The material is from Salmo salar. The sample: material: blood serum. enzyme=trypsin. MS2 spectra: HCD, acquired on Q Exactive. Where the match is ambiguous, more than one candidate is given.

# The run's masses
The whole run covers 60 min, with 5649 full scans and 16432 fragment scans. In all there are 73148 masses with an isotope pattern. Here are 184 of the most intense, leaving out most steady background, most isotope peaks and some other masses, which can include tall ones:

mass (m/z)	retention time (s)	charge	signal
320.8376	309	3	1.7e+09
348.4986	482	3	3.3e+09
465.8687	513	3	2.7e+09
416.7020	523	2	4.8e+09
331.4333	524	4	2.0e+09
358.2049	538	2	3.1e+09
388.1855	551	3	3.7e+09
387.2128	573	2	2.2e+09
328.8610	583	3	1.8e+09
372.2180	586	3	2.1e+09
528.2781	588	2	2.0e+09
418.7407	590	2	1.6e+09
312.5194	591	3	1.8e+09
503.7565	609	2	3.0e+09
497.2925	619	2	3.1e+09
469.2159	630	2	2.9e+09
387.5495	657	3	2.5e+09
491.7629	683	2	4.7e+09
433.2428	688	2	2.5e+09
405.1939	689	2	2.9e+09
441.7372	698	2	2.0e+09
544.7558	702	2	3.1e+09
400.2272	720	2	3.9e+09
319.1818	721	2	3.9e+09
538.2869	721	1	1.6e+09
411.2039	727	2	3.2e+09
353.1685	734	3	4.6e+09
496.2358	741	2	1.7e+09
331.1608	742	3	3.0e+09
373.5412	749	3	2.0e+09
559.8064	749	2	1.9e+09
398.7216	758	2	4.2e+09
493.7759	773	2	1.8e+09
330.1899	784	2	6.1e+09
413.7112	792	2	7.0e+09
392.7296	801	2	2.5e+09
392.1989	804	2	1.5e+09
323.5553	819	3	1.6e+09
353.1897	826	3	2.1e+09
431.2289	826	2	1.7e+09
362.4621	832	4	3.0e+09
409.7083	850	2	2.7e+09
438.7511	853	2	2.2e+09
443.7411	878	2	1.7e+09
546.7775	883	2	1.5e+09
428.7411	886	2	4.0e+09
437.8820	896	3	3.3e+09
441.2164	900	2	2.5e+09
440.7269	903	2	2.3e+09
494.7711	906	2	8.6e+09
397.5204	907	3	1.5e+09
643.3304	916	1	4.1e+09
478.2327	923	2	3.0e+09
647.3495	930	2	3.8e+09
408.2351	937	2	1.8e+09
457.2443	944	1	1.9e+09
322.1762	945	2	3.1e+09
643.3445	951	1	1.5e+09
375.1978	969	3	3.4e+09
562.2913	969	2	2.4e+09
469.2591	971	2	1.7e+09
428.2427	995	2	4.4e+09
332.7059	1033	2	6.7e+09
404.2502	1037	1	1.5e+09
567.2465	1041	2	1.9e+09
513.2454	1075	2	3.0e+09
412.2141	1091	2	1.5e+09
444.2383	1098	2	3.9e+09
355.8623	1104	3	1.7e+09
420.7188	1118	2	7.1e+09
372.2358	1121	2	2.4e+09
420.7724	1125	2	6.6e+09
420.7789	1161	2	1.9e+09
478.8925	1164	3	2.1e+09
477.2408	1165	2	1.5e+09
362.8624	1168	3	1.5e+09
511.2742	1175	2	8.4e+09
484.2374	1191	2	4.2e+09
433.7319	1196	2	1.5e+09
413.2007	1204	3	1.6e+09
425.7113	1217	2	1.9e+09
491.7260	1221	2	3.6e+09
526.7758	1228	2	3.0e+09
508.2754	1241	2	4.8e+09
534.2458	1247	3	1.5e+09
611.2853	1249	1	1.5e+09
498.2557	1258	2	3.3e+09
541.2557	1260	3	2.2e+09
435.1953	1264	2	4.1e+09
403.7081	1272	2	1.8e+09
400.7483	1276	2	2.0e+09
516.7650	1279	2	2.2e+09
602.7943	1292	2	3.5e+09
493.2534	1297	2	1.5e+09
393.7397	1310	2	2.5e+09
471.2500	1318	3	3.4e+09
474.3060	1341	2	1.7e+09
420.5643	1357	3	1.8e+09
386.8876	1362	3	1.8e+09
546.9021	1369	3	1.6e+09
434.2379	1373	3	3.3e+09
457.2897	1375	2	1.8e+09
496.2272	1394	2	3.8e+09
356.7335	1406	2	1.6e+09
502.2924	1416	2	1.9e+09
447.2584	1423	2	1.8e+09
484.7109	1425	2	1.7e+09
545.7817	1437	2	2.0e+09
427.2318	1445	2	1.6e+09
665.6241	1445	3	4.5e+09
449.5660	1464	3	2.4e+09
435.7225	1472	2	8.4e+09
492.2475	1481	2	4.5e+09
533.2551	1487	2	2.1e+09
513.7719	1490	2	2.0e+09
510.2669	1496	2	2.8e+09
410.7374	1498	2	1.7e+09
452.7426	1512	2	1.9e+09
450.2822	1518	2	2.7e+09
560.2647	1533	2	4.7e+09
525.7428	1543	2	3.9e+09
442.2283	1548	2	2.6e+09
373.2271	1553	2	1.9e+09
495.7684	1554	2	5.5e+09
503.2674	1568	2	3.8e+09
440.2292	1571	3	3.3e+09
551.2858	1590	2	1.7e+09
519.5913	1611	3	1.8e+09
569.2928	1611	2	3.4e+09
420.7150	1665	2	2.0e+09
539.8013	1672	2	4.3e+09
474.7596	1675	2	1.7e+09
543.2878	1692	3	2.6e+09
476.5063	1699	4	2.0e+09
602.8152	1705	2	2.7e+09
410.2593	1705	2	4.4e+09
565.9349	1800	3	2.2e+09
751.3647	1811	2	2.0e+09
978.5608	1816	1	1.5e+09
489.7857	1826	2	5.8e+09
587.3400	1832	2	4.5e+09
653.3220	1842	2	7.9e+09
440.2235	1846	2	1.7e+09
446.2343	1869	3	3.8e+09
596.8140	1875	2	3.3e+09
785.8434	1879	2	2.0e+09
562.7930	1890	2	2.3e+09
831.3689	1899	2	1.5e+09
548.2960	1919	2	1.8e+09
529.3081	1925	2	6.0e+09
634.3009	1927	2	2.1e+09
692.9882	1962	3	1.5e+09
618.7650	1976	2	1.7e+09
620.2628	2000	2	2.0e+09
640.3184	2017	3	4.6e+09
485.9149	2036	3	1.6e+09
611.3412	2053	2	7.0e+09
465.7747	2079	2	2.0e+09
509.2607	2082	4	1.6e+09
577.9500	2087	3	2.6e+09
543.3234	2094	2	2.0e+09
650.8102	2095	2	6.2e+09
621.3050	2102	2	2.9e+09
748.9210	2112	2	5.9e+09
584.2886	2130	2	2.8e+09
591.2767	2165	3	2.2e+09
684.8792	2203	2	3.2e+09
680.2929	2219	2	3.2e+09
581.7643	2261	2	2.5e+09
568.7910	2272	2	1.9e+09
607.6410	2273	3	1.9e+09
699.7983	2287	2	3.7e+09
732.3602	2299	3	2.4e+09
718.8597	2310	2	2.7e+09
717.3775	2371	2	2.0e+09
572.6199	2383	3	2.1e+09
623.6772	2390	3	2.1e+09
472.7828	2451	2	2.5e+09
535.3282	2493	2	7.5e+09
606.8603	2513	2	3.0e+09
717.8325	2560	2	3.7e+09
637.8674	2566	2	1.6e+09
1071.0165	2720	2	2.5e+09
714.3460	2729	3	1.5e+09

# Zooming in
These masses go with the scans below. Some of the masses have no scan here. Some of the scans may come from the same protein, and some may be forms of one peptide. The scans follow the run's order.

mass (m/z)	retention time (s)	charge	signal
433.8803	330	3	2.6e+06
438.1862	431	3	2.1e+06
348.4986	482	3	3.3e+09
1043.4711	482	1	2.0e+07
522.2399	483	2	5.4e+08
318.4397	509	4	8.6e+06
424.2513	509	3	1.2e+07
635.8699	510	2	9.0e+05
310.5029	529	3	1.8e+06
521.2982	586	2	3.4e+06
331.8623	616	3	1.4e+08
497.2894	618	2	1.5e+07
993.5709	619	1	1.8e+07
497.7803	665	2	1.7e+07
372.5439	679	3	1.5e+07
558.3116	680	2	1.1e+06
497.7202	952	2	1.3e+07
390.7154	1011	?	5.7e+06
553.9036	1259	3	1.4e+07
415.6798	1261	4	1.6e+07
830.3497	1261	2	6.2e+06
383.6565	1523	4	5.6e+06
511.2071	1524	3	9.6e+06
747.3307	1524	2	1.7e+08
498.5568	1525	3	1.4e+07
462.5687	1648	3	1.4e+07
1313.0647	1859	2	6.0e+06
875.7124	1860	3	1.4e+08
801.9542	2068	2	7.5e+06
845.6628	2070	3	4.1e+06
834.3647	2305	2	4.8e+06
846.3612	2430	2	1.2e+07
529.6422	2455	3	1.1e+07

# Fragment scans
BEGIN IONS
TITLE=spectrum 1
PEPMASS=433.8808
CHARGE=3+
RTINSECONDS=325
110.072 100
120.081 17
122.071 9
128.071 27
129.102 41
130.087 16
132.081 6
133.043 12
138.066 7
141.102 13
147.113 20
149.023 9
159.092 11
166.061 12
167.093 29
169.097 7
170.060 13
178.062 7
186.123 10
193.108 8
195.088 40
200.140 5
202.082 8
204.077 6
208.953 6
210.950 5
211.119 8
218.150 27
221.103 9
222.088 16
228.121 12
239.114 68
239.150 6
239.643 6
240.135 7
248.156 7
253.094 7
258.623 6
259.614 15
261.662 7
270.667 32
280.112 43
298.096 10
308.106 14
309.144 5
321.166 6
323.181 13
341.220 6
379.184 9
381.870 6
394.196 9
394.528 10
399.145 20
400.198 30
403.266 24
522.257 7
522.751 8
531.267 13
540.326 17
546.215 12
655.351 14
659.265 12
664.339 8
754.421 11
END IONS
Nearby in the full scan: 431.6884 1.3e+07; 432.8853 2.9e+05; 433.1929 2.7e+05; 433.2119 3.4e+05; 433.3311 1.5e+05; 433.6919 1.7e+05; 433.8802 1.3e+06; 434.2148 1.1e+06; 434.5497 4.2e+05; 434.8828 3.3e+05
Sequence: THC(cam)FVDHK(cam)AK
Conf.: 85%
Alternatives: something else (15%)
Marked peaks:
m/z 110.07: immonium H
m/z 120.08: immonium F
m/z 129.10: y1-H2O
m/z 130.09: y1-NH3
m/z 133.04: immonium C(cam)
m/z 147.11: y1
m/z 200.14: y2-H2O
m/z 211.12: a2
m/z 218.15: y2
m/z 221.10: b2-H2O
m/z 239.11: b2
m/z 253.09: internal-DH
m/z 270.67: y4^2+
m/z 280.11: internal-C(cam)F-CO
m/z 298.10: internal-HC(cam)
m/z 308.11: internal-C(cam)F
m/z 323.18: internal-HK(cam)
m/z 399.15: b3
m/z 400.20: y9^3+
m/z 403.27: y3
m/z 522.26: y8-H2O^2+
m/z 522.75: y8-NH3^2+
m/z 531.27: y8^2+
m/z 540.33: y4
m/z 546.22: b4
m/z 655.35: y5
m/z 754.42: y6

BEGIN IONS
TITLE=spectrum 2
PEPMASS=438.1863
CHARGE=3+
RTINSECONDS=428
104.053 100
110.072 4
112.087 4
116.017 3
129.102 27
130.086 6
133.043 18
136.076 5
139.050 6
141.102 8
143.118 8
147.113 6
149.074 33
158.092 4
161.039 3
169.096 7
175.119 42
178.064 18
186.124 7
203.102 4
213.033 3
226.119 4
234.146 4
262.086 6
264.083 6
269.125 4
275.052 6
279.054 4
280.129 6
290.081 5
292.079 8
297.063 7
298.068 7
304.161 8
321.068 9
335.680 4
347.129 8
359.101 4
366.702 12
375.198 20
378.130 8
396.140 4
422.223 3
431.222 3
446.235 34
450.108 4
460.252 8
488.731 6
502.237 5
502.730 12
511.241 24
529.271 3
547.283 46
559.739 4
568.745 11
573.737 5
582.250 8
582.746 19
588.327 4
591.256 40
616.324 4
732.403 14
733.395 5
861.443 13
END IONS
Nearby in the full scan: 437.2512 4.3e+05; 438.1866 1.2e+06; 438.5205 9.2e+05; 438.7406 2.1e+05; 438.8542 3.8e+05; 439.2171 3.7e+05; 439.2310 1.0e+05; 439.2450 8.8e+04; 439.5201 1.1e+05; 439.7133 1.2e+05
Sequence: MC(cam)C(cam)EK(cam)TAAER
Conf.: 90%
Marked peaks:
m/z 104.05: immonium M
m/z 112.09: immonium R-NH3
m/z 133.04: immonium C(cam)
m/z 158.09: y1-NH3
m/z 175.12: y1
m/z 262.09: internal-C(cam)E-CO
m/z 264.08: a2
m/z 290.08: internal-C(cam)E
m/z 292.08: b2
m/z 304.16: y2
m/z 321.07: internal-C(cam)C(cam)
m/z 366.70: y6^2+
m/z 375.20: y3
m/z 422.22: y7-H2O^2+
m/z 431.22: y7^2+
m/z 446.24: y4
m/z 450.11: internal-C(cam)C(cam)E
m/z 502.24: y8-H2O^2+
m/z 502.73: y8-NH3^2+
m/z 511.24: y8^2+
m/z 529.27: y5-H2O
m/z 547.28: y5
m/z 582.25: y9-H2O^2+
m/z 582.75: y9-NH3^2+
m/z 591.26: y9^2+
m/z 732.40: y6
m/z 861.44: y7

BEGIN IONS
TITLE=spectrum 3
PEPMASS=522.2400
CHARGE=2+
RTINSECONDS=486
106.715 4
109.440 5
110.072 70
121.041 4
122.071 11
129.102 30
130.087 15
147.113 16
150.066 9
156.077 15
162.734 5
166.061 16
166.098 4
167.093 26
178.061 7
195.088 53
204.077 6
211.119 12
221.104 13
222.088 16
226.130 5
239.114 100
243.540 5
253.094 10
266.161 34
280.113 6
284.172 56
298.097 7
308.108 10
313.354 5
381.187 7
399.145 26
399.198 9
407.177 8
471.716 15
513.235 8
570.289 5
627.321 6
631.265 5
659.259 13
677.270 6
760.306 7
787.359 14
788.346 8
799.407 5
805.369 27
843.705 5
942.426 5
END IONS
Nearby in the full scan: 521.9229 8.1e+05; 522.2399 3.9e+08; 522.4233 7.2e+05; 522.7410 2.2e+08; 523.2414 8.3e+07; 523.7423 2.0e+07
Compared with scan 1, this peptide measures about 256.16 Da lighter. Recurring here: scan 1's b2, b3 and y1. Shifted by that mass: scan 1's y4 to 284.17 (y2 here), y5 to 399.20 (y3 here).
Sequence: THC(cam)FVDHK
Conf.: 99%
Marked peaks:
m/z 110.07: immonium H
m/z 129.10: y1-H2O
m/z 130.09: y1-NH3
m/z 147.11: y1
m/z 211.12: a2
m/z 221.10: b2-H2O
m/z 239.11: b2
m/z 253.09: internal-DH
m/z 266.16: y2-H2O
m/z 280.11: internal-C(cam)F-CO
m/z 284.17: y2
m/z 298.10: internal-HC(cam)
m/z 308.11: internal-C(cam)F
m/z 381.19: y3-H2O
m/z 399.15: b3
m/z 399.20: y3
m/z 407.18: internal-C(cam)FV
m/z 471.72: y7^2+
m/z 513.24: p-H2O^2+
m/z 627.32: y5-H2O
m/z 760.31: b6
m/z 787.36: y6-H2O
m/z 788.35: y6-NH3
m/z 805.37: y6
m/z 942.43: y7

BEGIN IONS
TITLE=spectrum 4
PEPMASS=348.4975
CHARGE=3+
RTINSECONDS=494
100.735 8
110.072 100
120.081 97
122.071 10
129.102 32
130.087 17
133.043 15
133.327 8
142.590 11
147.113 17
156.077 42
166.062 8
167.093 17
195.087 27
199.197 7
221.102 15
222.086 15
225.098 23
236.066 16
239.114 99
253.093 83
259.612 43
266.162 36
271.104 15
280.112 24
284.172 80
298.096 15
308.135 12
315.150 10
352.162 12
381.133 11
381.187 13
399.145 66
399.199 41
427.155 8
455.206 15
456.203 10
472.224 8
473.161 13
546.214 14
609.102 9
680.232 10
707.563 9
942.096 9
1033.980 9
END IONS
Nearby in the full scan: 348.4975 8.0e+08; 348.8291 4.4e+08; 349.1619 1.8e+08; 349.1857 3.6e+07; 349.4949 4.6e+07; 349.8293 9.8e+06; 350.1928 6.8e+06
Same neutral mass as scan 3, in a different charge state and at about the same time. The peaks in common include scan 3's b2, b3, y1, y2 and y3.
Sequence: THC(cam)FVDHK
Conf.: 99%
Marked peaks:
m/z 110.07: immonium H
m/z 120.08: immonium F
m/z 129.10: y1-H2O
m/z 130.09: y1-NH3
m/z 133.04: immonium C(cam)
m/z 142.59: y2^2+
m/z 147.11: y1
m/z 221.10: b2-H2O
m/z 225.10: internal-DH-CO
m/z 239.11: b2
m/z 253.09: internal-DH
m/z 266.16: y2-H2O
m/z 284.17: y2
m/z 298.10: internal-HC(cam)
m/z 352.16: internal-VDH
m/z 381.13: b3-H2O
m/z 381.19: y3-H2O
m/z 399.15: b3
m/z 399.20: y3
m/z 546.21: b4

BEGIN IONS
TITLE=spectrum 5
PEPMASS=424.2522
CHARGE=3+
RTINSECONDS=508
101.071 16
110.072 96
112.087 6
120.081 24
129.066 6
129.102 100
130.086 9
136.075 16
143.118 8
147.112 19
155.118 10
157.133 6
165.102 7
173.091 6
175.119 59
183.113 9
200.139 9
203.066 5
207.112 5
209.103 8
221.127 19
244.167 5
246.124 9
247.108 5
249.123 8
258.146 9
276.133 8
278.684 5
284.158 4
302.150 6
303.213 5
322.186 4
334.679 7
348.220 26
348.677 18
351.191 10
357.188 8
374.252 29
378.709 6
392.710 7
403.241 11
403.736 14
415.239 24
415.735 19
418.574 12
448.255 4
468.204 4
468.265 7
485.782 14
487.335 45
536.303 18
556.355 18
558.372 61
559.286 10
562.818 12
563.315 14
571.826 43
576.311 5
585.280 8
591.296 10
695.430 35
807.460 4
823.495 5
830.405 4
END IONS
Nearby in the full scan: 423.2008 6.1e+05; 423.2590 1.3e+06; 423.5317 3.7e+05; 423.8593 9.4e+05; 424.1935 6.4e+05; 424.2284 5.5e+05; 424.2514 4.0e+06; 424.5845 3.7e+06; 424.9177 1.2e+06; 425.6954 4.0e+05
Sequence: KATFQHAIAKR
Conf.: 99%
Marked peaks:
m/z 101.07: immonium Q
m/z 110.07: immonium H
m/z 112.09: immonium R-NH3
m/z 120.08: immonium F
m/z 173.09: internal-AT
m/z 175.12: y1
m/z 183.11: b2-NH3
m/z 200.14: b2
m/z 209.10: internal-HA
m/z 221.13: internal-TF-CO
m/z 244.17: y4^2+
m/z 249.12: internal-TF
m/z 276.13: internal-FQ
m/z 284.16: b3-NH3
m/z 303.21: y2
m/z 322.19: internal-HAI
m/z 348.22: y6^2+
m/z 348.68: b6-NH3^2+
m/z 357.19: b6^2+
m/z 374.25: y3
m/z 392.71: b7^2+
m/z 403.74: y7-NH3^2+
m/z 418.57: p-NH3^3+
m/z 448.26: b4
m/z 485.78: y8^2+
m/z 487.34: y4
m/z 536.30: y9^2+
m/z 558.37: y5
m/z 559.29: b5-NH3
m/z 562.82: y10-H2O^2+
m/z 563.32: y10-NH3^2+
m/z 571.83: y10^2+
m/z 576.31: b5
m/z 695.43: y6
m/z 823.50: y7

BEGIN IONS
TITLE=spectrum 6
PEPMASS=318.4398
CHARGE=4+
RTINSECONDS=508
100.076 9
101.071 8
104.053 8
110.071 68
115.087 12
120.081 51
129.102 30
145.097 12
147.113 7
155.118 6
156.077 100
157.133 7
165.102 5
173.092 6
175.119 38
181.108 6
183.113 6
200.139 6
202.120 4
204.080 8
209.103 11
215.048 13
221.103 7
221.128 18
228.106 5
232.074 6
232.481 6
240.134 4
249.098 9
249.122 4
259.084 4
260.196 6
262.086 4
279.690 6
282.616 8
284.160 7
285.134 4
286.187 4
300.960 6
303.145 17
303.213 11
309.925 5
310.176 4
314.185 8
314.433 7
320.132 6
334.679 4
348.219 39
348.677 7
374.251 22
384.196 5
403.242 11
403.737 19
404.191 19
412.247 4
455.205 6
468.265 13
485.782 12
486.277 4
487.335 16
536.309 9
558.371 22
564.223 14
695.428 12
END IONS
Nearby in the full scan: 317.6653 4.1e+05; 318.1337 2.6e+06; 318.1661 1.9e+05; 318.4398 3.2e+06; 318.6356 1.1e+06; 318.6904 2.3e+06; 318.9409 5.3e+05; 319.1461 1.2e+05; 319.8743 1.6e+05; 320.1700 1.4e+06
The same neutral mass as scan 5, at another charge and at about the same time. Recurring here: scan 5's y2, y3, y4, y5, y6, y6^2+, y8^2+ and y9^2+.
Sequence: KATFQHAIAKR
Conf.: 99%
Marked peaks:
m/z 101.07: immonium Q
m/z 110.07: immonium H
m/z 120.08: immonium F
m/z 145.10: internal-AT-CO
m/z 173.09: internal-AT
m/z 175.12: y1
m/z 181.11: internal-HA-CO
m/z 183.11: b2-NH3
m/z 200.14: b2
m/z 209.10: internal-HA
m/z 221.13: internal-TF-CO
m/z 232.48: y6^3+
m/z 249.12: internal-TF
m/z 279.69: y5^2+
m/z 284.16: b3-NH3
m/z 286.19: y2-NH3
m/z 303.21: y2
m/z 314.19: p-NH3^4+
m/z 314.43: p-NH3^4+ isotope
m/z 348.22: y6^2+
m/z 348.68: b6-NH3^2+
m/z 374.25: y3
m/z 384.20: b7-NH3^2+
m/z 403.74: y7-NH3^2+
m/z 412.25: y7^2+
m/z 485.78: y8^2+
m/z 487.34: y4
m/z 536.31: y9^2+
m/z 558.37: y5
m/z 695.43: y6

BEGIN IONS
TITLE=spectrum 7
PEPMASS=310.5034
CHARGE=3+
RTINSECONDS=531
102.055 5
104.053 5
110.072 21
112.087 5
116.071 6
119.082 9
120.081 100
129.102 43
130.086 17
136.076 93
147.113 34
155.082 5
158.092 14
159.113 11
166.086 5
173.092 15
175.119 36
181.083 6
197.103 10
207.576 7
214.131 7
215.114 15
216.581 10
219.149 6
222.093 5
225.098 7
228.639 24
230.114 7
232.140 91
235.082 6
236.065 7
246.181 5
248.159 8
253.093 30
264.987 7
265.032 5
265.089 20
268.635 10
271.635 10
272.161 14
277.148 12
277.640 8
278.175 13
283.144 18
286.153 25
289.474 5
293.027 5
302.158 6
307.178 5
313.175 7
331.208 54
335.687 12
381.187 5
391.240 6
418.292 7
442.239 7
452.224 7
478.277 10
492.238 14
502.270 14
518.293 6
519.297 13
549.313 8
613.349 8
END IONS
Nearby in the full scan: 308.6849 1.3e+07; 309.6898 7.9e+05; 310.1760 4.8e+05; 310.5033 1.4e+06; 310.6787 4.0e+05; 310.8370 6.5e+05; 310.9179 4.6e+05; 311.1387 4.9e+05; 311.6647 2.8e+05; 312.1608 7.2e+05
Sequence: DHKAFVGR
Conf.: 99%
Marked peaks:
m/z 110.07: immonium H
m/z 112.09: immonium R-NH3
m/z 120.08: immonium F
m/z 158.09: y1-NH3
m/z 175.12: y1
m/z 214.13: y2-H2O
m/z 215.11: y2-NH3
m/z 225.10: a2
m/z 232.14: y2
m/z 235.08: b2-H2O
m/z 253.09: b2
m/z 272.16: y7^3+
m/z 331.21: y3
m/z 381.19: b3
m/z 452.22: b4
m/z 478.28: y4
m/z 549.31: y5

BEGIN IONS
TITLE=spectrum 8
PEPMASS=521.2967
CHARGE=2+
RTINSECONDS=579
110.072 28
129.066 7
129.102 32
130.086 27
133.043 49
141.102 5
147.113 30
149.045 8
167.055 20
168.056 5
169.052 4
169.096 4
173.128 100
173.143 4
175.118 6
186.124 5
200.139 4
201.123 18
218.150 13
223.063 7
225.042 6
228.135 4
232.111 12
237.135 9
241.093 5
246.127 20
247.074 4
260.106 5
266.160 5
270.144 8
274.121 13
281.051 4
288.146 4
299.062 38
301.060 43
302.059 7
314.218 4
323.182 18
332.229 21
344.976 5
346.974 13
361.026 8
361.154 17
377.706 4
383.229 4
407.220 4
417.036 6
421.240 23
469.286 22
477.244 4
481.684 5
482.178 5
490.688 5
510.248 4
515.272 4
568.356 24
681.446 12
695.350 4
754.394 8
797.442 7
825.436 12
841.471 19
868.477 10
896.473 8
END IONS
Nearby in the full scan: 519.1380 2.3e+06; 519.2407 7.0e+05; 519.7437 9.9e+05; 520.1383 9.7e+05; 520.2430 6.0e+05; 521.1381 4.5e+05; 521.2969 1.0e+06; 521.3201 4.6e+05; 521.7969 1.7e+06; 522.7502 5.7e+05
Sequence: SLC(cam)IVHK(cam)K
Conf.: 75%
Alternatives: something else (25%)
Marked peaks:
m/z 110.07: immonium H
m/z 129.10: y1-H2O
m/z 130.09: y1-NH3
m/z 133.04: immonium C(cam)
m/z 147.11: y1
m/z 173.13: a2
m/z 201.12: b2
m/z 237.14: internal-VH
m/z 246.13: internal-LC(cam)-CO
m/z 274.12: internal-LC(cam)
m/z 314.22: y2-H2O
m/z 323.18: internal-HK(cam)
m/z 332.23: y2
m/z 361.15: b3
m/z 421.24: y6^2+
m/z 469.29: y3
m/z 510.25: internal-C(cam)IVH
m/z 568.36: y4
m/z 681.45: y5
m/z 841.47: y6

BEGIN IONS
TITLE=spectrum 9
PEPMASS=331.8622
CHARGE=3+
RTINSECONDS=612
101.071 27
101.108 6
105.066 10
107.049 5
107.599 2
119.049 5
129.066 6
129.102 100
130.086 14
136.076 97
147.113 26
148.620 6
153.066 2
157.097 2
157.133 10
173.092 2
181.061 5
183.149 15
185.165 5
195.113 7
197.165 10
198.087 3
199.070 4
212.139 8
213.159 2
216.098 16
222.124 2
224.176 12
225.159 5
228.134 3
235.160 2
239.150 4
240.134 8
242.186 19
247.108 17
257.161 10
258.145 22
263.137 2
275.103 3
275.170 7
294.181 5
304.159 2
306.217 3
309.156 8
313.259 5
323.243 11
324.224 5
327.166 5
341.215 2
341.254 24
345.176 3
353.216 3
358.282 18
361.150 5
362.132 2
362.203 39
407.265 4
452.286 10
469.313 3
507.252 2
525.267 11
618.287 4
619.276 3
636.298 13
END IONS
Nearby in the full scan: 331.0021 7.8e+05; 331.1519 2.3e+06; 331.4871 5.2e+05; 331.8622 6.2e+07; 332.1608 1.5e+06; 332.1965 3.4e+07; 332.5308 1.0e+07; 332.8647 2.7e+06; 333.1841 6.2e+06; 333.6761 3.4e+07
Sequence: KLVQYSQK
Conf.: 99%
Marked peaks:
m/z 101.07: immonium Q
m/z 101.11: a1
m/z 129.10: y1-H2O
m/z 130.09: y1-NH3
m/z 136.08: immonium Y
m/z 147.11: y1
m/z 173.09: y3-NH3^2+
m/z 185.17: internal-LV-CO
m/z 198.09: internal-SQ-H2O
m/z 213.16: internal-LV
m/z 216.10: internal-SQ
m/z 224.18: b2-H2O
m/z 225.16: b2-NH3
m/z 228.13: internal-VQ
m/z 235.16: b4^2+
m/z 242.19: b2
m/z 257.16: y2-H2O
m/z 258.15: y2-NH3
m/z 263.14: y4^2+
m/z 275.17: y2
m/z 313.26: a3
m/z 323.24: b3-H2O
m/z 327.17: y5^2+
m/z 341.22: internal-LVQ
m/z 341.25: b3
m/z 345.18: y3-NH3
m/z 362.20: y3
m/z 452.29: b4-NH3
m/z 469.31: b4
m/z 507.25: y4-H2O
m/z 525.27: y4
m/z 636.30: y5-NH3

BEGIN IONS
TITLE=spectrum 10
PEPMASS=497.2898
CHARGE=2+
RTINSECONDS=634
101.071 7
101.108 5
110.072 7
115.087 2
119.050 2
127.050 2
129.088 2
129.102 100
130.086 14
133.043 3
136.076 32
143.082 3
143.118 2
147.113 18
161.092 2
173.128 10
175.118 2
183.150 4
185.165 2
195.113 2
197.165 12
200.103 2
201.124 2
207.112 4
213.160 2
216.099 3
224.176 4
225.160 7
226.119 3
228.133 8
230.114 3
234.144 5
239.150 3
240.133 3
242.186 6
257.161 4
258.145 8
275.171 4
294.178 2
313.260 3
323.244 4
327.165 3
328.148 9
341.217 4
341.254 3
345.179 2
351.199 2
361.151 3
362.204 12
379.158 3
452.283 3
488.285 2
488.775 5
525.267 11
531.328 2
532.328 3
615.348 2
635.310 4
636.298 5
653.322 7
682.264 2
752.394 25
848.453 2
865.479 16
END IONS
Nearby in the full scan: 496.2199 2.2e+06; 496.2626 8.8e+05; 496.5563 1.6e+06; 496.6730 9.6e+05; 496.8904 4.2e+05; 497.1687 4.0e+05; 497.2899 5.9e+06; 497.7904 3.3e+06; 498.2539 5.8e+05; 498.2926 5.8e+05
The same neutral mass as scan 9, at another charge and at about the same time. Shared peaks include scan 9's b2, b3, y1, y2, y3, y4 and y5^2+.
Sequence: KLVQYSQK
Conf.: 99%
Marked peaks:
m/z 101.07: immonium Q
m/z 101.11: a1
m/z 129.10: y1-H2O
m/z 130.09: y1-NH3
m/z 136.08: immonium Y
m/z 147.11: y1
m/z 185.17: internal-LV-CO
m/z 213.16: internal-LV
m/z 216.10: internal-SQ
m/z 224.18: b2-H2O
m/z 225.16: b2-NH3
m/z 228.13: internal-VQ
m/z 242.19: b2
m/z 257.16: y2-H2O
m/z 258.15: y2-NH3
m/z 275.17: y2
m/z 313.26: a3
m/z 323.24: b3-H2O
m/z 327.17: y5^2+
m/z 341.22: internal-LVQ
m/z 341.25: b3
m/z 345.18: y3-NH3
m/z 351.20: b6-H2O^2+
m/z 361.15: internal-QYS-H2O
m/z 362.20: y3
m/z 379.16: internal-QYS
m/z 452.28: b4-NH3
m/z 488.29: p-H2O^2+
m/z 488.78: p-NH3^2+
m/z 525.27: y4
m/z 615.35: b5-NH3
m/z 635.31: y5-H2O
m/z 636.30: y5-NH3
m/z 653.32: y5
m/z 752.39: y6
m/z 848.45: y7-NH3
m/z 865.48: y7

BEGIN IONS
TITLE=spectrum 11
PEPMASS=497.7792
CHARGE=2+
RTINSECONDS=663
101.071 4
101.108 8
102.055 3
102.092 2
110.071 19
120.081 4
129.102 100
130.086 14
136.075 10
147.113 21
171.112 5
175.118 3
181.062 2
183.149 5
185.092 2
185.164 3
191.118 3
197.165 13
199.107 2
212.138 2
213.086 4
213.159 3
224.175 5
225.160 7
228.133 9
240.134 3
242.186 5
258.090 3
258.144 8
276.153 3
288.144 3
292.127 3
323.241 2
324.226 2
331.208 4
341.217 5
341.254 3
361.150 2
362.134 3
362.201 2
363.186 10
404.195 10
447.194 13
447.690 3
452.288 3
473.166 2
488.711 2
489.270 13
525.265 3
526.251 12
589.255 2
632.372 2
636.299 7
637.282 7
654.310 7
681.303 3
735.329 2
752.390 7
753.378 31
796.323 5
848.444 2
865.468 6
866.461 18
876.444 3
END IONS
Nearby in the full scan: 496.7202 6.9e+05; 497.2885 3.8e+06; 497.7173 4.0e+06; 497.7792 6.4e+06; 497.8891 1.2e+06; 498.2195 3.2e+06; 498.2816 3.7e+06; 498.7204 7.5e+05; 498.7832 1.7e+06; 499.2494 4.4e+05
Against scan 10, the neutral mass is about 0.98 Da heavier. Shared peaks include scan 10's b2, b3 and y1. Moved by the same mass: that scan's y2 to 276.15, y3 to 363.19, y4 to 526.25, y5 to 654.31, y6 to 753.38.
Sequence: KLVQYSQ(deam)K
Conf.: 99%
Marked peaks:
m/z 101.07: immonium Q
m/z 101.11: a1
m/z 129.10: y1-H2O
m/z 130.09: y1-NH3
m/z 136.08: immonium Y
m/z 147.11: y1
m/z 185.16: internal-LV-CO
m/z 213.16: internal-LV
m/z 224.18: b2-H2O
m/z 225.16: b2-NH3
m/z 228.13: internal-VQ
m/z 242.19: b2
m/z 258.14: y2-H2O
m/z 276.15: y2
m/z 292.13: internal-QY
m/z 323.24: b3-H2O
m/z 324.23: b3-NH3
m/z 341.22: internal-LVQ
m/z 341.25: b3
m/z 363.19: y3
m/z 452.29: b4-NH3
m/z 489.27: p-NH3^2+
m/z 526.25: y4
m/z 632.37: b5
m/z 636.30: y5-H2O
m/z 637.28: y5-NH3
m/z 654.31: y5
m/z 753.38: y6
m/z 848.44: b7
m/z 866.46: y7

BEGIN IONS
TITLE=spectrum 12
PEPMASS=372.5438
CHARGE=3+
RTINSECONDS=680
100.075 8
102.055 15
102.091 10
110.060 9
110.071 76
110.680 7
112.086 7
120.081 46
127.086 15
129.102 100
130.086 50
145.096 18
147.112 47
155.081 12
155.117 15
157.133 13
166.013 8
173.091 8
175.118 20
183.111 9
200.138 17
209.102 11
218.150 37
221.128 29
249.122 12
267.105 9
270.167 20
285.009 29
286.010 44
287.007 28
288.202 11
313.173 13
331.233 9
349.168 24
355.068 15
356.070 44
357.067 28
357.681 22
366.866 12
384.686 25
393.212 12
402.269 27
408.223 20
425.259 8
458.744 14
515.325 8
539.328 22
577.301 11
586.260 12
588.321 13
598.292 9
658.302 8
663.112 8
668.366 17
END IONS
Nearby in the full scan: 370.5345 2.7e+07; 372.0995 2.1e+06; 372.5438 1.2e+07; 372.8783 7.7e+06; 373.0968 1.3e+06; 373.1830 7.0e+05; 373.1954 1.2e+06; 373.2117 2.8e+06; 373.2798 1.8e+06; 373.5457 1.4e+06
Compared with scan 6, the neutral mass is about 155.12 Da lighter. The peaks in common include scan 6's b2. Shifted by that mass, divided by the ion's charge: that scan's y8^2+ to 408.22 (y7^2+ here), y9^2+ to 458.74 (y8^2+ here).
Sequence: KATFQ(deam)HAIAK
Conf.: 99%
Marked peaks:
m/z 110.07: immonium H
m/z 120.08: immonium F
m/z 129.10: y1-H2O
m/z 130.09: y1-NH3
m/z 145.10: internal-AT-CO
m/z 147.11: y1
m/z 155.08: internal-AT-H2O
m/z 173.09: internal-AT
m/z 183.11: b2-NH3
m/z 200.14: b2
m/z 209.10: internal-HA
m/z 218.15: y2
m/z 221.13: internal-TF-CO
m/z 249.12: internal-TF
m/z 270.17: y5^2+
m/z 331.23: y3
m/z 349.17: b6-NH3^2+
m/z 357.68: b6^2+
m/z 366.87: p-NH3^3+
m/z 384.69: b7-NH3^2+
m/z 402.27: y4
m/z 408.22: y7^2+
m/z 458.74: y8^2+
m/z 539.33: y5
m/z 577.30: b5
m/z 668.37: y6

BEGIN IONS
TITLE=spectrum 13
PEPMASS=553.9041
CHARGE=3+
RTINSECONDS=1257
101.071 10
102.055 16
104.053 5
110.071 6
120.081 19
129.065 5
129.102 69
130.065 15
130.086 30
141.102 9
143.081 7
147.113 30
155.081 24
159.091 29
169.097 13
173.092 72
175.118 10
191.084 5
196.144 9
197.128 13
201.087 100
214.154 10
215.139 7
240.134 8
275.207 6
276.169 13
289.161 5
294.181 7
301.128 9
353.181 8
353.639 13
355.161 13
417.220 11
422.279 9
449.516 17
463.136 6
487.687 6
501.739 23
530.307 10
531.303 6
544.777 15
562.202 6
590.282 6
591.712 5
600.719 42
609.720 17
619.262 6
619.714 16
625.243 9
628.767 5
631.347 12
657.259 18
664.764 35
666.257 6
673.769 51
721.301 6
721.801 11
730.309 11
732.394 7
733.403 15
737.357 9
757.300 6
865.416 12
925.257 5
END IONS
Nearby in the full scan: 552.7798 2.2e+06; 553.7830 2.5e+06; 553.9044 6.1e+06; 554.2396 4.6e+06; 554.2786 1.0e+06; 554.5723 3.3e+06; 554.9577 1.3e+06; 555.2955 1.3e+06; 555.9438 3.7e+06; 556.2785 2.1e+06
Sequence: AELPAADQC(cam)EDFKK plus a calcium ion in place of two protons (+37.947 Da), site not determined
Conf.: 40%
Alternatives: something else (60%)
Marked peaks:
m/z 101.07: immonium Q
m/z 102.06: immonium E
m/z 120.08: immonium F
m/z 129.10: y1-H2O
m/z 130.09: y1-NH3
m/z 147.11: y1
m/z 173.09: a2
m/z 201.09: b2
m/z 240.13: internal-PAA
m/z 275.21: y2
m/z 422.28: y3
m/z 449.52: y11^3+
m/z 625.24: y10^2+
m/z 664.76: y11-H2O^2+
m/z 673.77: y11^2+
m/z 721.30: y12-H2O^2+
m/z 721.80: y12-NH3^2+
m/z 730.31: y12^2+
m/z 757.30: b13^2+

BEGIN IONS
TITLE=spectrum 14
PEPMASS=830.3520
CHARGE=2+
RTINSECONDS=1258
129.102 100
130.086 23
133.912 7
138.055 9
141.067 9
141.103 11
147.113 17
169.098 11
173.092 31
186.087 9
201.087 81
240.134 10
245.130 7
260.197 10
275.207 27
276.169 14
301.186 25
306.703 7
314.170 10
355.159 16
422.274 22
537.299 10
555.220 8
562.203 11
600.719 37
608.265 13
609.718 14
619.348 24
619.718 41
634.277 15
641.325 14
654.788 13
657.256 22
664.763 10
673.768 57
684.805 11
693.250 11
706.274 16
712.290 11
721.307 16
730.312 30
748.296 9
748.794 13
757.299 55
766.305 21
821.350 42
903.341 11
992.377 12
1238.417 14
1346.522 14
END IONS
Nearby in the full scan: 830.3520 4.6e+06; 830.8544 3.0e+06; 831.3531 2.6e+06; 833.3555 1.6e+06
Sequence: AELPAADQC(cam)EDFKK, carrying a calcium ion in place of two protons (+37.947 Da) at an undetermined site
Conf.: 90%
Marked peaks:
m/z 129.10: y1-H2O
m/z 130.09: y1-NH3
m/z 141.10: internal-PA-CO
m/z 147.11: y1
m/z 169.10: internal-PA
m/z 173.09: a2
m/z 201.09: b2
m/z 240.13: internal-PAA
m/z 275.21: y2
m/z 276.17: internal-FK
m/z 314.17: b3
m/z 355.16: internal-PAAD
m/z 422.27: y3
m/z 537.30: y4
m/z 664.76: y11-H2O^2+
m/z 673.77: y11^2+
m/z 721.31: y12-H2O^2+
m/z 730.31: y12^2+
m/z 748.30: b13-H2O^2+
m/z 748.79: b13-NH3^2+
m/z 757.30: b13^2+
m/z 821.35: p-H2O^2+
m/z 992.38: y7
m/z 1238.42: b11
m/z 1346.52: y11

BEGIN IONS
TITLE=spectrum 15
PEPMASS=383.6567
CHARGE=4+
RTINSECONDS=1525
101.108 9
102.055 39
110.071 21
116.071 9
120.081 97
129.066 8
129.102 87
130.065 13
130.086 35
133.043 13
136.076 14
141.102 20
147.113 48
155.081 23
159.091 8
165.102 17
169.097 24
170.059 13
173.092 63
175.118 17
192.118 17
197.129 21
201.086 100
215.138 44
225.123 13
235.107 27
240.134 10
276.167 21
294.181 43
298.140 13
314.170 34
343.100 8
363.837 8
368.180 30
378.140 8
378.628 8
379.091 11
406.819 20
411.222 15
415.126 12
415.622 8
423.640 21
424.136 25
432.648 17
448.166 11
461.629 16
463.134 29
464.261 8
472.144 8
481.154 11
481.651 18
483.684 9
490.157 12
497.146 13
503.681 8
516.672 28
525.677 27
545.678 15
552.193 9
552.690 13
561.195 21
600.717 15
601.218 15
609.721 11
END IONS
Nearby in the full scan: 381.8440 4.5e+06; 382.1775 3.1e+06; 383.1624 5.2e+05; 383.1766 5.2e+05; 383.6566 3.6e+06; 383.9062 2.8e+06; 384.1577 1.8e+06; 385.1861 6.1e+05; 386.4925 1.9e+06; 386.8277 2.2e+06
Against scan 14, the neutral mass is about 128.09 Da lighter. Recurring here: scan 14's b2, b3 and y1. Shifted by that mass, divided by the ion's charge: that scan's y3 to 294.18 (y2 here), y11^2+ to 609.72 (y10^2+ here).
Sequence: AELPAADQC(cam)EDFK and a calcium ion in place of two protons (+37.947 Da), position not fixed by the fragments
Conf.: 90%
Marked peaks:
m/z 101.11: immonium K
m/z 102.06: immonium E
m/z 120.08: immonium F
m/z 129.10: y1-H2O
m/z 130.09: y1-NH3
m/z 133.04: immonium C(cam)
m/z 141.10: internal-PA-CO
m/z 147.11: y1
m/z 169.10: internal-PA
m/z 173.09: a2
m/z 201.09: b2
m/z 240.13: internal-PAA
m/z 276.17: y2-H2O
m/z 294.18: y2
m/z 314.17: b3
m/z 411.22: b4
m/z 423.64: y6-H2O^2+
m/z 424.14: y6-NH3^2+
m/z 432.65: y6^2+
m/z 481.15: y7-H2O^2+
m/z 481.65: y7-NH3^2+
m/z 490.16: y7^2+
m/z 516.67: y8-H2O^2+
m/z 525.68: y8^2+
m/z 552.19: y9-H2O^2+
m/z 552.69: y9-H2O^2+ isotope
m/z 561.20: y9^2+
m/z 600.72: y10-H2O^2+
m/z 601.22: y10-H2O^2+ isotope
m/z 609.72: y10^2+

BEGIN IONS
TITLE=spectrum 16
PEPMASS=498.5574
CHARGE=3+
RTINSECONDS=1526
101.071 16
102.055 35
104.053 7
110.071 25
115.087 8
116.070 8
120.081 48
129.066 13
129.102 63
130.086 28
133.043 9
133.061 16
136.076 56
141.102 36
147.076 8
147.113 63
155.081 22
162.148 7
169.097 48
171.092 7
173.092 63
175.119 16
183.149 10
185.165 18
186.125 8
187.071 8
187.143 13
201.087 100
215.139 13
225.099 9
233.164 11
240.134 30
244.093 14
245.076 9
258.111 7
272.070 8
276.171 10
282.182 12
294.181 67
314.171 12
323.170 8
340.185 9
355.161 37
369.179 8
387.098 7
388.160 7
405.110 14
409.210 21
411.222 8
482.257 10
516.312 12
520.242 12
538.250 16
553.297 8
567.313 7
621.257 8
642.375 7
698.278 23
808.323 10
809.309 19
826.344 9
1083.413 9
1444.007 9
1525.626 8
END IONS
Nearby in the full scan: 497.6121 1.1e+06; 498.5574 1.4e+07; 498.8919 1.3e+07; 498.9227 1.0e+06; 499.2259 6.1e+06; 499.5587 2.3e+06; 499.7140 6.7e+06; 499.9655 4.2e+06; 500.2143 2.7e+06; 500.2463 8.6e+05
Relative to scan 15, the neutral mass is about 37.95 Da lighter. Recurring here: that scan's b2, b3, b4, y1 and y2.
Sequence: AELPAADQC(cam)EDFK
Conf.: 99%
Marked peaks:
m/z 101.07: immonium Q
m/z 102.06: immonium E
m/z 120.08: immonium F
m/z 129.10: y1-H2O
m/z 130.09: y1-NH3
m/z 133.04: immonium C(cam)
m/z 141.10: internal-PA-CO
m/z 147.11: y1
m/z 169.10: internal-PA
m/z 173.09: a2
m/z 187.07: internal-AD
m/z 201.09: b2
m/z 240.13: internal-PAA
m/z 244.09: internal-DQ
m/z 245.08: internal-ED
m/z 276.17: y2-H2O
m/z 282.18: internal-LPA
m/z 294.18: y2
m/z 314.17: b3
m/z 340.19: internal-ELP
m/z 355.16: internal-PAAD
m/z 387.10: internal-C(cam)ED-H2O
m/z 405.11: internal-C(cam)ED
m/z 409.21: y3
m/z 411.22: b4
m/z 482.26: b5
m/z 520.24: y4-H2O
m/z 538.25: y4
m/z 553.30: b6
m/z 698.28: y5
m/z 808.32: y6-H2O
m/z 809.31: y6-NH3
m/z 826.34: y6

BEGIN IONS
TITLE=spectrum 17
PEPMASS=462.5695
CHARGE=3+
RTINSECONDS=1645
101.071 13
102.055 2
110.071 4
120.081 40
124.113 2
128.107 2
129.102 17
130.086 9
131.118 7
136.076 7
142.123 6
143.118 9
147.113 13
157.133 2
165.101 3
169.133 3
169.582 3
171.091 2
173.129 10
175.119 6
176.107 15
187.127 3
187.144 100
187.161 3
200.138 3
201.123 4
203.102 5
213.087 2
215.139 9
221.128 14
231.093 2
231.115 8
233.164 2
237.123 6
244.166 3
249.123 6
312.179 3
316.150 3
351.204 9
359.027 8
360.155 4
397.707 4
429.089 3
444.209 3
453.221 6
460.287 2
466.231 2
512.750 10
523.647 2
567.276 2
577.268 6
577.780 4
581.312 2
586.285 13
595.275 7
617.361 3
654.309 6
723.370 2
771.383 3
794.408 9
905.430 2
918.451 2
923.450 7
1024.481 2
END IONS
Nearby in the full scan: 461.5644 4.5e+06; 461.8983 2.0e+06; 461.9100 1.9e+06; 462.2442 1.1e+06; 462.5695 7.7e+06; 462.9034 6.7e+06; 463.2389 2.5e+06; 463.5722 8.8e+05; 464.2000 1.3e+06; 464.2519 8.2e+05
Sequence: TIFTEAKEDGFK
Conf.: 99%
Marked peaks:
m/z 102.06: immonium E
m/z 120.08: immonium F
m/z 129.10: y1-H2O
m/z 130.09: y1-NH3
m/z 147.11: y1
m/z 176.11: y3^2+
m/z 187.14: a2
m/z 200.14: internal-AK
m/z 215.14: b2
m/z 221.13: internal-FT-CO
m/z 231.12: internal-FT-H2O
m/z 249.12: internal-FT
m/z 351.20: y3
m/z 397.71: y7^2+
m/z 444.21: internal-AKED
m/z 453.22: y8-H2O^2+
m/z 466.23: y4
m/z 512.75: y9^2+
m/z 577.27: y5-H2O
m/z 577.78: y10-NH3^2+
m/z 586.29: y10^2+
m/z 595.28: y5
m/z 723.37: y6
m/z 794.41: y7
m/z 905.43: y8-H2O
m/z 923.45: y8

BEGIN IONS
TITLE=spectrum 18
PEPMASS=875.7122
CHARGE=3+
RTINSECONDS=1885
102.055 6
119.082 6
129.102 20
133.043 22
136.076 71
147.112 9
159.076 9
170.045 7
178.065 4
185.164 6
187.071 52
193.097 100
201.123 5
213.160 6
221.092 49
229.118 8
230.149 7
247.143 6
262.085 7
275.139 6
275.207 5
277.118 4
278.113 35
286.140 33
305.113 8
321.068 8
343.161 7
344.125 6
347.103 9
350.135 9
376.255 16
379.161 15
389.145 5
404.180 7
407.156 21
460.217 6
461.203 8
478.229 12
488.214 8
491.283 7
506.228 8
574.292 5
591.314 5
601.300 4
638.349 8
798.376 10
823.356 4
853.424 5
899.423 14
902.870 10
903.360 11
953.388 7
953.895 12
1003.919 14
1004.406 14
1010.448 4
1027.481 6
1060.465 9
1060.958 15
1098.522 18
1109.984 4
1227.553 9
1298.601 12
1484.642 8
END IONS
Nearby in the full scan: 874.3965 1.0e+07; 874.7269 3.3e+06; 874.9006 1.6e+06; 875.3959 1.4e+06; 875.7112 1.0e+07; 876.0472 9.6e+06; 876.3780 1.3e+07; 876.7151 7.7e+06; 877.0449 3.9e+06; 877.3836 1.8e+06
Sequence: GYGEVLTTC(cam)C(cam)GEAEAQTC(cam)FDTKK
Conf.: 99%
Marked peaks:
m/z 102.06: immonium E
m/z 129.10: y1-H2O
m/z 133.04: immonium C(cam)
m/z 136.08: immonium Y
m/z 147.11: y1
m/z 159.08: internal-GE-CO
m/z 185.16: internal-VL-CO
m/z 187.07: internal-GE
m/z 193.10: a2
m/z 201.12: internal-EV-CO
m/z 213.16: internal-VL
m/z 221.09: b2
m/z 229.12: internal-EV
m/z 230.15: internal-TK
m/z 262.09: internal-TC(cam)
m/z 275.21: y2
m/z 278.11: b3
m/z 286.14: internal-GEV
m/z 321.07: internal-C(cam)C(cam)
m/z 347.10: internal-C(cam)GE
m/z 350.14: internal-YGE
m/z 376.26: y3
m/z 379.16: a4
m/z 389.15: b4-H2O
m/z 407.16: b4
m/z 478.23: a5
m/z 488.21: b5-H2O
m/z 491.28: y4
m/z 506.23: b5
m/z 601.30: b6-H2O
m/z 638.35: y5
m/z 798.38: y6
m/z 899.42: y7
m/z 902.87: y15^2+
m/z 953.39: y16^2+
m/z 953.90: y16^2+ isotope
m/z 1003.92: y17^2+
m/z 1010.45: y8-NH3
m/z 1027.48: y8
m/z 1060.47: y18^2+
m/z 1060.96: y18^2+ isotope
m/z 1098.52: y9
m/z 1109.98: y19^2+
m/z 1227.55: y10
m/z 1298.60: y11
m/z 1484.64: y13

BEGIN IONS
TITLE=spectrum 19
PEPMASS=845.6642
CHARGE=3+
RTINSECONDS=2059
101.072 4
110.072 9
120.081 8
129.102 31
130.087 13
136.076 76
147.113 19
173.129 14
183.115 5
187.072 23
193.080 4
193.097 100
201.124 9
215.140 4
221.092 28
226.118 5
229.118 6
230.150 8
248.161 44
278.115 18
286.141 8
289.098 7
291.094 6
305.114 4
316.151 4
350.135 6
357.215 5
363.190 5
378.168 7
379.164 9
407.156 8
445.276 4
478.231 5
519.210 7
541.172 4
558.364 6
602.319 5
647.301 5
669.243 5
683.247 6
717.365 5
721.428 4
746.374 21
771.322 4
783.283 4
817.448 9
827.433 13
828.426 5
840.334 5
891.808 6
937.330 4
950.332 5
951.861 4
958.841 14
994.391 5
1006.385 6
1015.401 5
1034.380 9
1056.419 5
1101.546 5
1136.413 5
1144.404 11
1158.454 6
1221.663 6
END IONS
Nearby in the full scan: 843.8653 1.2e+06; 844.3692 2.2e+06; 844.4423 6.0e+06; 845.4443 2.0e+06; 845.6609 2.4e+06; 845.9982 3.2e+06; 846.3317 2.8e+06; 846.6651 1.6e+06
Sequence: GYGEVLTTC(cam)C(cam)GEAEAQTC(cam)FDTK plus a calcium ion in place of two protons (+37.947 Da), site not determined
Conf.: 40%
Alternatives: something else (60%)
Marked peaks:
m/z 101.07: immonium Q
m/z 120.08: immonium F
m/z 129.10: y1-H2O
m/z 130.09: y1-NH3
m/z 136.08: immonium Y
m/z 147.11: y1
m/z 187.07: internal-GE
m/z 193.10: a2
m/z 201.12: internal-EV-CO
m/z 215.14: internal-LT
m/z 221.09: b2
m/z 229.12: internal-EV
m/z 230.15: y2-H2O
m/z 248.16: y2
m/z 278.12: b3
m/z 286.14: internal-GEV
m/z 350.14: internal-YGE
m/z 363.19: y3
m/z 379.16: a4
m/z 407.16: b4
m/z 669.24: y11^2+
m/z 771.32: y6
m/z 950.33: y16-NH3^2+
m/z 958.84: y16^2+
m/z 1006.39: y17-H2O^2+
m/z 1015.40: y17^2+
m/z 1056.42: y18-NH3^2+

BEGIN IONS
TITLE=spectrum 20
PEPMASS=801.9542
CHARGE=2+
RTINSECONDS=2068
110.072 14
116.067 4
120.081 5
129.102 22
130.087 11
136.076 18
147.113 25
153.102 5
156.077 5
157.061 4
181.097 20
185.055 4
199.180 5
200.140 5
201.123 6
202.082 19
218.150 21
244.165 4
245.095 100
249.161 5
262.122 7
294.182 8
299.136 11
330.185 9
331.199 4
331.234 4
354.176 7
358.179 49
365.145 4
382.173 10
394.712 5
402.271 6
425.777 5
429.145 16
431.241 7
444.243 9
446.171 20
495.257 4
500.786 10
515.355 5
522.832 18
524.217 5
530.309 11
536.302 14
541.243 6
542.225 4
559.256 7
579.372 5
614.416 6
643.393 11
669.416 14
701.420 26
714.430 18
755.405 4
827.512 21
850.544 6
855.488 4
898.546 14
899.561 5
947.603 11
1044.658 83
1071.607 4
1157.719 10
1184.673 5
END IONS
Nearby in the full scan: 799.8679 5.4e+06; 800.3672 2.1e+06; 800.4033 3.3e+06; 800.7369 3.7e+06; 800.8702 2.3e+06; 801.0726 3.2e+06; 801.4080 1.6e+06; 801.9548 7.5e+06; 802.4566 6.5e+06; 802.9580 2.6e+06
Sequence: SNPM(ox)LPPHVVLAIAK
Conf.: 99%
Marked peaks:
m/z 110.07: immonium H
m/z 129.10: y1-H2O
m/z 130.09: y1-NH3
m/z 147.11: y1
m/z 185.06: b2-NH3
m/z 200.14: y2-H2O
m/z 201.12: y2-NH3
m/z 202.08: b2
m/z 218.15: y2
m/z 245.10: internal-PM(ox)
m/z 299.14: b3
m/z 331.23: y3
m/z 358.18: internal-PM(ox)L
m/z 382.17: b4-CH4SO
m/z 402.27: y4
m/z 425.78: y8^2+
m/z 429.15: b4-NH3
m/z 431.24: internal-PPHV
m/z 446.17: b4
m/z 495.26: b5-CH4SO
m/z 515.36: y5
m/z 522.83: y10^2+
m/z 530.31: internal-PPHVV
m/z 541.24: b5-H2O
m/z 542.23: b5-NH3
m/z 559.26: b5
m/z 579.37: y11^2+
m/z 614.42: y6
m/z 643.39: internal-PPHVVL
m/z 669.42: y13-CH4SO^2+
m/z 701.42: y13^2+
m/z 850.54: y8
m/z 947.60: y9
m/z 1044.66: y10

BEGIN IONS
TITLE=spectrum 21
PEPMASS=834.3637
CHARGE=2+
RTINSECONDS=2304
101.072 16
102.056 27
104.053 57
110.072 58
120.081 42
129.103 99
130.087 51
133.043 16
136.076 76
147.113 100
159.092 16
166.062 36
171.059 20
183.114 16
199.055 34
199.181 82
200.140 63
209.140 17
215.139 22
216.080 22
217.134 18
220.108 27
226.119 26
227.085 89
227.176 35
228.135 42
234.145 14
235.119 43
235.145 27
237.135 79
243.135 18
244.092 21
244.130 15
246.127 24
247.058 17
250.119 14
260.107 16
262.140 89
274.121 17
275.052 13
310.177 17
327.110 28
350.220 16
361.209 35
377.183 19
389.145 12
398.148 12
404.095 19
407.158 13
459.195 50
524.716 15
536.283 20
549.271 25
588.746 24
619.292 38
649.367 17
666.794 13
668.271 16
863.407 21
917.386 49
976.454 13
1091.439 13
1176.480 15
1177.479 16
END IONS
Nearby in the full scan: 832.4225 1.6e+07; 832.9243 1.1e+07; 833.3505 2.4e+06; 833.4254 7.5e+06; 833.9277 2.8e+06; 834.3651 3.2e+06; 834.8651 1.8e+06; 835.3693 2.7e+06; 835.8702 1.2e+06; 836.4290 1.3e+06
Sequence: MPQAS(-h2o)FQEM(ox)AGMVDK
Conf.: 15%
Alternatives: M(ox)PQAS(-h2o)FQEMAGMVDK (10%); something else (75%)
Marked peaks for the leading candidate:
m/z 101.07: immonium Q
m/z 102.06: immonium E
m/z 104.05: immonium M
m/z 120.08: immonium F
m/z 129.10: y1-H2O
m/z 130.09: y1-NH3
m/z 147.11: y1
m/z 244.13: y2-H2O
m/z 260.11: internal-AGM
m/z 262.14: y2
m/z 361.21: y3
m/z 549.27: y5
m/z 1176.48: b11
m/z 1177.48: b11 isotope

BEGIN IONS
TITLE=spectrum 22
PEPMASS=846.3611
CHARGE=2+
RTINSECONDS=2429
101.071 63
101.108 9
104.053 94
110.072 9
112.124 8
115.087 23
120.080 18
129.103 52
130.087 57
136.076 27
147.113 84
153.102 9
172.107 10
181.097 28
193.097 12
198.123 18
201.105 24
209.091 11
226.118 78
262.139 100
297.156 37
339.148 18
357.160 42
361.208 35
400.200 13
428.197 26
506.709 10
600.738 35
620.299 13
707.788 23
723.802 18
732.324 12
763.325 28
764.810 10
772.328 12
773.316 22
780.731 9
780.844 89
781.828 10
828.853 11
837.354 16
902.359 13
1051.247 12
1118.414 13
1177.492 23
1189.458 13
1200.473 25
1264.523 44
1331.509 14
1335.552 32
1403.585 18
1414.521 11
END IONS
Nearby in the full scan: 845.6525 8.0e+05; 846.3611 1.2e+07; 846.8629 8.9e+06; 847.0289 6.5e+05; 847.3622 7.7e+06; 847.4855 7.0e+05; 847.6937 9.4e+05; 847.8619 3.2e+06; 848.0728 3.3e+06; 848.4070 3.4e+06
Sequence: MPQASFQEMAGMVDK and a sodium ion in place of a proton (+21.982 Da), position not fixed by the fragments
Conf.: 90%
Marked peaks:
m/z 101.07: immonium Q
m/z 101.11: immonium K
m/z 104.05: immonium M
m/z 120.08: immonium F
m/z 129.10: y1-H2O
m/z 130.09: y1-NH3
m/z 147.11: y1
m/z 198.12: internal-PQ-CO
m/z 201.11: a2
m/z 226.12: internal-PQ
m/z 262.14: y2
m/z 297.16: internal-PQA
m/z 339.15: b3-H2O
m/z 357.16: b3
m/z 361.21: y3
m/z 400.20: a4
m/z 428.20: b4
m/z 506.71: y9-H2O^2+
m/z 620.30: y6
m/z 723.80: y13-NH3^2+
m/z 732.32: y13^2+
m/z 772.33: y14-NH3^2+
m/z 773.32: b7-NH3
m/z 780.84: y14^2+
m/z 837.35: p-H2O^2+
m/z 902.36: y8
m/z 1177.49: y10
m/z 1200.47: b11
m/z 1264.52: y11
m/z 1331.51: b12
m/z 1335.55: y12

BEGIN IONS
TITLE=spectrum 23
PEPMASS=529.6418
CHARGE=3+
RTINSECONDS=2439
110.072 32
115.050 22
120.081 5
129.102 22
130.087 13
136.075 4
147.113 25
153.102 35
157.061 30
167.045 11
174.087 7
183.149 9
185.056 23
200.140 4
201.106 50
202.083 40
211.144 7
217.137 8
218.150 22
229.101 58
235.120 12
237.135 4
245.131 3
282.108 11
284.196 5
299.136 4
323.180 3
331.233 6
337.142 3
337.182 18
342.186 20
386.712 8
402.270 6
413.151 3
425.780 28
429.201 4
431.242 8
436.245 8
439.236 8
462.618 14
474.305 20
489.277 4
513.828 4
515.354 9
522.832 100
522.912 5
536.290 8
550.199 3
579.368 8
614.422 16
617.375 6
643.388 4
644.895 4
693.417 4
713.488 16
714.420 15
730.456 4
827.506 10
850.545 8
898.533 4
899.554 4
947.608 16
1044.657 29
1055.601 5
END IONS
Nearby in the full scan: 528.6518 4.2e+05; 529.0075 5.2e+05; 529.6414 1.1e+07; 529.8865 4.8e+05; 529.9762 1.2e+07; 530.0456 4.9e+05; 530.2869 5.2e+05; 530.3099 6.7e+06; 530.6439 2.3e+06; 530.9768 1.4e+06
Compared with scan 20, the neutral mass is about 15.99 Da lighter. Recurring here: scan 20's y5, y6, y8, y8^2+, y9, y10, y10^2+ and y11^2+. Moved by the same mass, divided by the ion's charge: scan 20's y13^2+ to 693.42.
Sequence: SNPMLPPHVVLAIAK
Conf.: 99%
Marked peaks:
m/z 110.07: immonium H
m/z 129.10: y1-H2O
m/z 130.09: y1-NH3
m/z 147.11: y1
m/z 174.09: a2
m/z 183.15: internal-LP-CO
m/z 185.06: b2-NH3
m/z 200.14: y2-H2O
m/z 201.11: internal-PM-CO
m/z 202.08: b2
m/z 211.14: internal-LP
m/z 217.14: internal-ML-CO
m/z 218.15: y2
m/z 229.10: internal-PM
m/z 235.12: internal-PH
m/z 237.14: internal-HV
m/z 245.13: internal-ML
m/z 282.11: b3-NH3
m/z 284.20: internal-VLA
m/z 299.14: b3
m/z 331.23: y3
m/z 342.19: internal-PML
m/z 402.27: y4
m/z 413.15: b4-NH3
m/z 425.78: y8^2+
m/z 429.20: b8-NH3^2+
m/z 431.24: internal-PPHV
m/z 439.24: internal-PMLP
m/z 462.62: y13^3+
m/z 474.31: y9^2+
m/z 515.35: y5
m/z 522.83: y10^2+
m/z 536.29: internal-PMLPP
m/z 579.37: y11^2+
m/z 614.42: y6
m/z 617.38: internal-PHVVLA
m/z 643.39: internal-PPHVVL
m/z 644.90: y12^2+
m/z 693.42: y13^2+
m/z 713.49: y7
m/z 850.55: y8
m/z 947.61: y9
m/z 1044.66: y10

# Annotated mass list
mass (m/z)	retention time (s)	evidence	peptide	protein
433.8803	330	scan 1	THC(cam)FVDHK(cam)AK	alb2 (or a close relative)
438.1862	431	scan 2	MC(cam)C(cam)EK(cam)TAAER	alb2 (or a close relative)
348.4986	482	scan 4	THC(cam)FVDHK	alb2 (or a close relative)
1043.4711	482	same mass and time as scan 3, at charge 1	THC(cam)FVDHK	alb2 (or a close relative)
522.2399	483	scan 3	THC(cam)FVDHK	alb2 (or a close relative)
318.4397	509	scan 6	KATFQHAIAKR	alb2
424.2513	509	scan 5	KATFQHAIAKR	alb2
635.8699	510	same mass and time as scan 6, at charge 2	KATFQHAIAKR	alb2
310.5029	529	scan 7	DHKAFVGR	alb2 (or a close relative)
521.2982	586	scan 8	SLC(cam)IVHK(cam)K (uncertain)	alb2 (or a close relative), if the peptide is right
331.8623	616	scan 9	KLVQYSQK	alb2 (or a close relative)
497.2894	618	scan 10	KLVQYSQK	alb2 (or a close relative)
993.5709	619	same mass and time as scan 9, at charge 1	KLVQYSQK	alb2 (or a close relative)
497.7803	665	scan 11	KLVQYSQ(deam)K	alb2 (or a close relative)
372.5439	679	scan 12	KATFQ(deam)HAIAK	alb2
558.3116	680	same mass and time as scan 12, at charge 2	KATFQ(deam)HAIAK	alb2
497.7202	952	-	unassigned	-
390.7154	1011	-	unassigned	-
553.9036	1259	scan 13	AELPAADQC(cam)EDFKK with a calcium ion in place of two protons (+37.947 Da) (unlocalised) (only a guess)	alb2 (or a close relative), if the peptide is right
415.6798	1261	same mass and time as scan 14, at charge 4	AELPAADQC(cam)EDFKK, carrying a calcium ion in place of two protons (+37.947 Da) at an undetermined site	alb2 (or a close relative)
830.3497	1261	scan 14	AELPAADQC(cam)EDFKK, carrying a calcium ion in place of two protons (+37.947 Da) at an undetermined site	alb2 (or a close relative)
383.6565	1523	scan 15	AELPAADQC(cam)EDFK plus a calcium ion in place of two protons (+37.947 Da), site not determined	alb2 (or a close relative)
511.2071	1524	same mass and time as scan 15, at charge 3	AELPAADQC(cam)EDFK, carrying a calcium ion in place of two protons (+37.947 Da) at an undetermined site	alb2 (or a close relative)
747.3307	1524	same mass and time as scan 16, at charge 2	AELPAADQC(cam)EDFK	alb2 (or a close relative)
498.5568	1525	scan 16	AELPAADQC(cam)EDFK	alb2 (or a close relative)
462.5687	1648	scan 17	TIFTEAKEDGFK	alb2 (or a close relative)
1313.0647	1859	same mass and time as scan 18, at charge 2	GYGEVLTTC(cam)C(cam)GEAEAQTC(cam)FDTKK	alb2 (or a close relative)
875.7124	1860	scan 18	GYGEVLTTC(cam)C(cam)GEAEAQTC(cam)FDTKK	alb2 (or a close relative)
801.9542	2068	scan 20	SNPM(ox)LPPHVVLAIAK	alb2 (or a close relative)
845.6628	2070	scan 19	GYGEVLTTC(cam)C(cam)GEAEAQTC(cam)FDTK and a calcium ion in place of two protons (+37.947 Da), position not fixed by the fragments (only a guess)	alb2 (or a close relative), if the peptide is right
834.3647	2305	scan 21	MPQAS(-h2o)FQEM(ox)AGMVDK (only a guess)	alb2, if the peptide is right
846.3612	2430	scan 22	MPQASFQEMAGMVDK plus a sodium ion in place of a proton (+21.982 Da), site not determined	alb2
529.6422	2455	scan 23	SNPMLPPHVVLAIAK	alb2 (or a close relative)

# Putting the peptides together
- Scans 1, 2, 3, 4, 5, 6, 7, 9, 10, 11, 12, 14, 15, 16, 17, 18, 20, 22 and 23: 13 peptides of Albumin 2 (alb2, Q03156). These scans cover residues 27-38, 106-125, 134-155, 163-210 and 233-255 of its 608 residues. 10 of the peptides could also come from a close relative. Scans 8, 13, 19 and 21 may belong here too.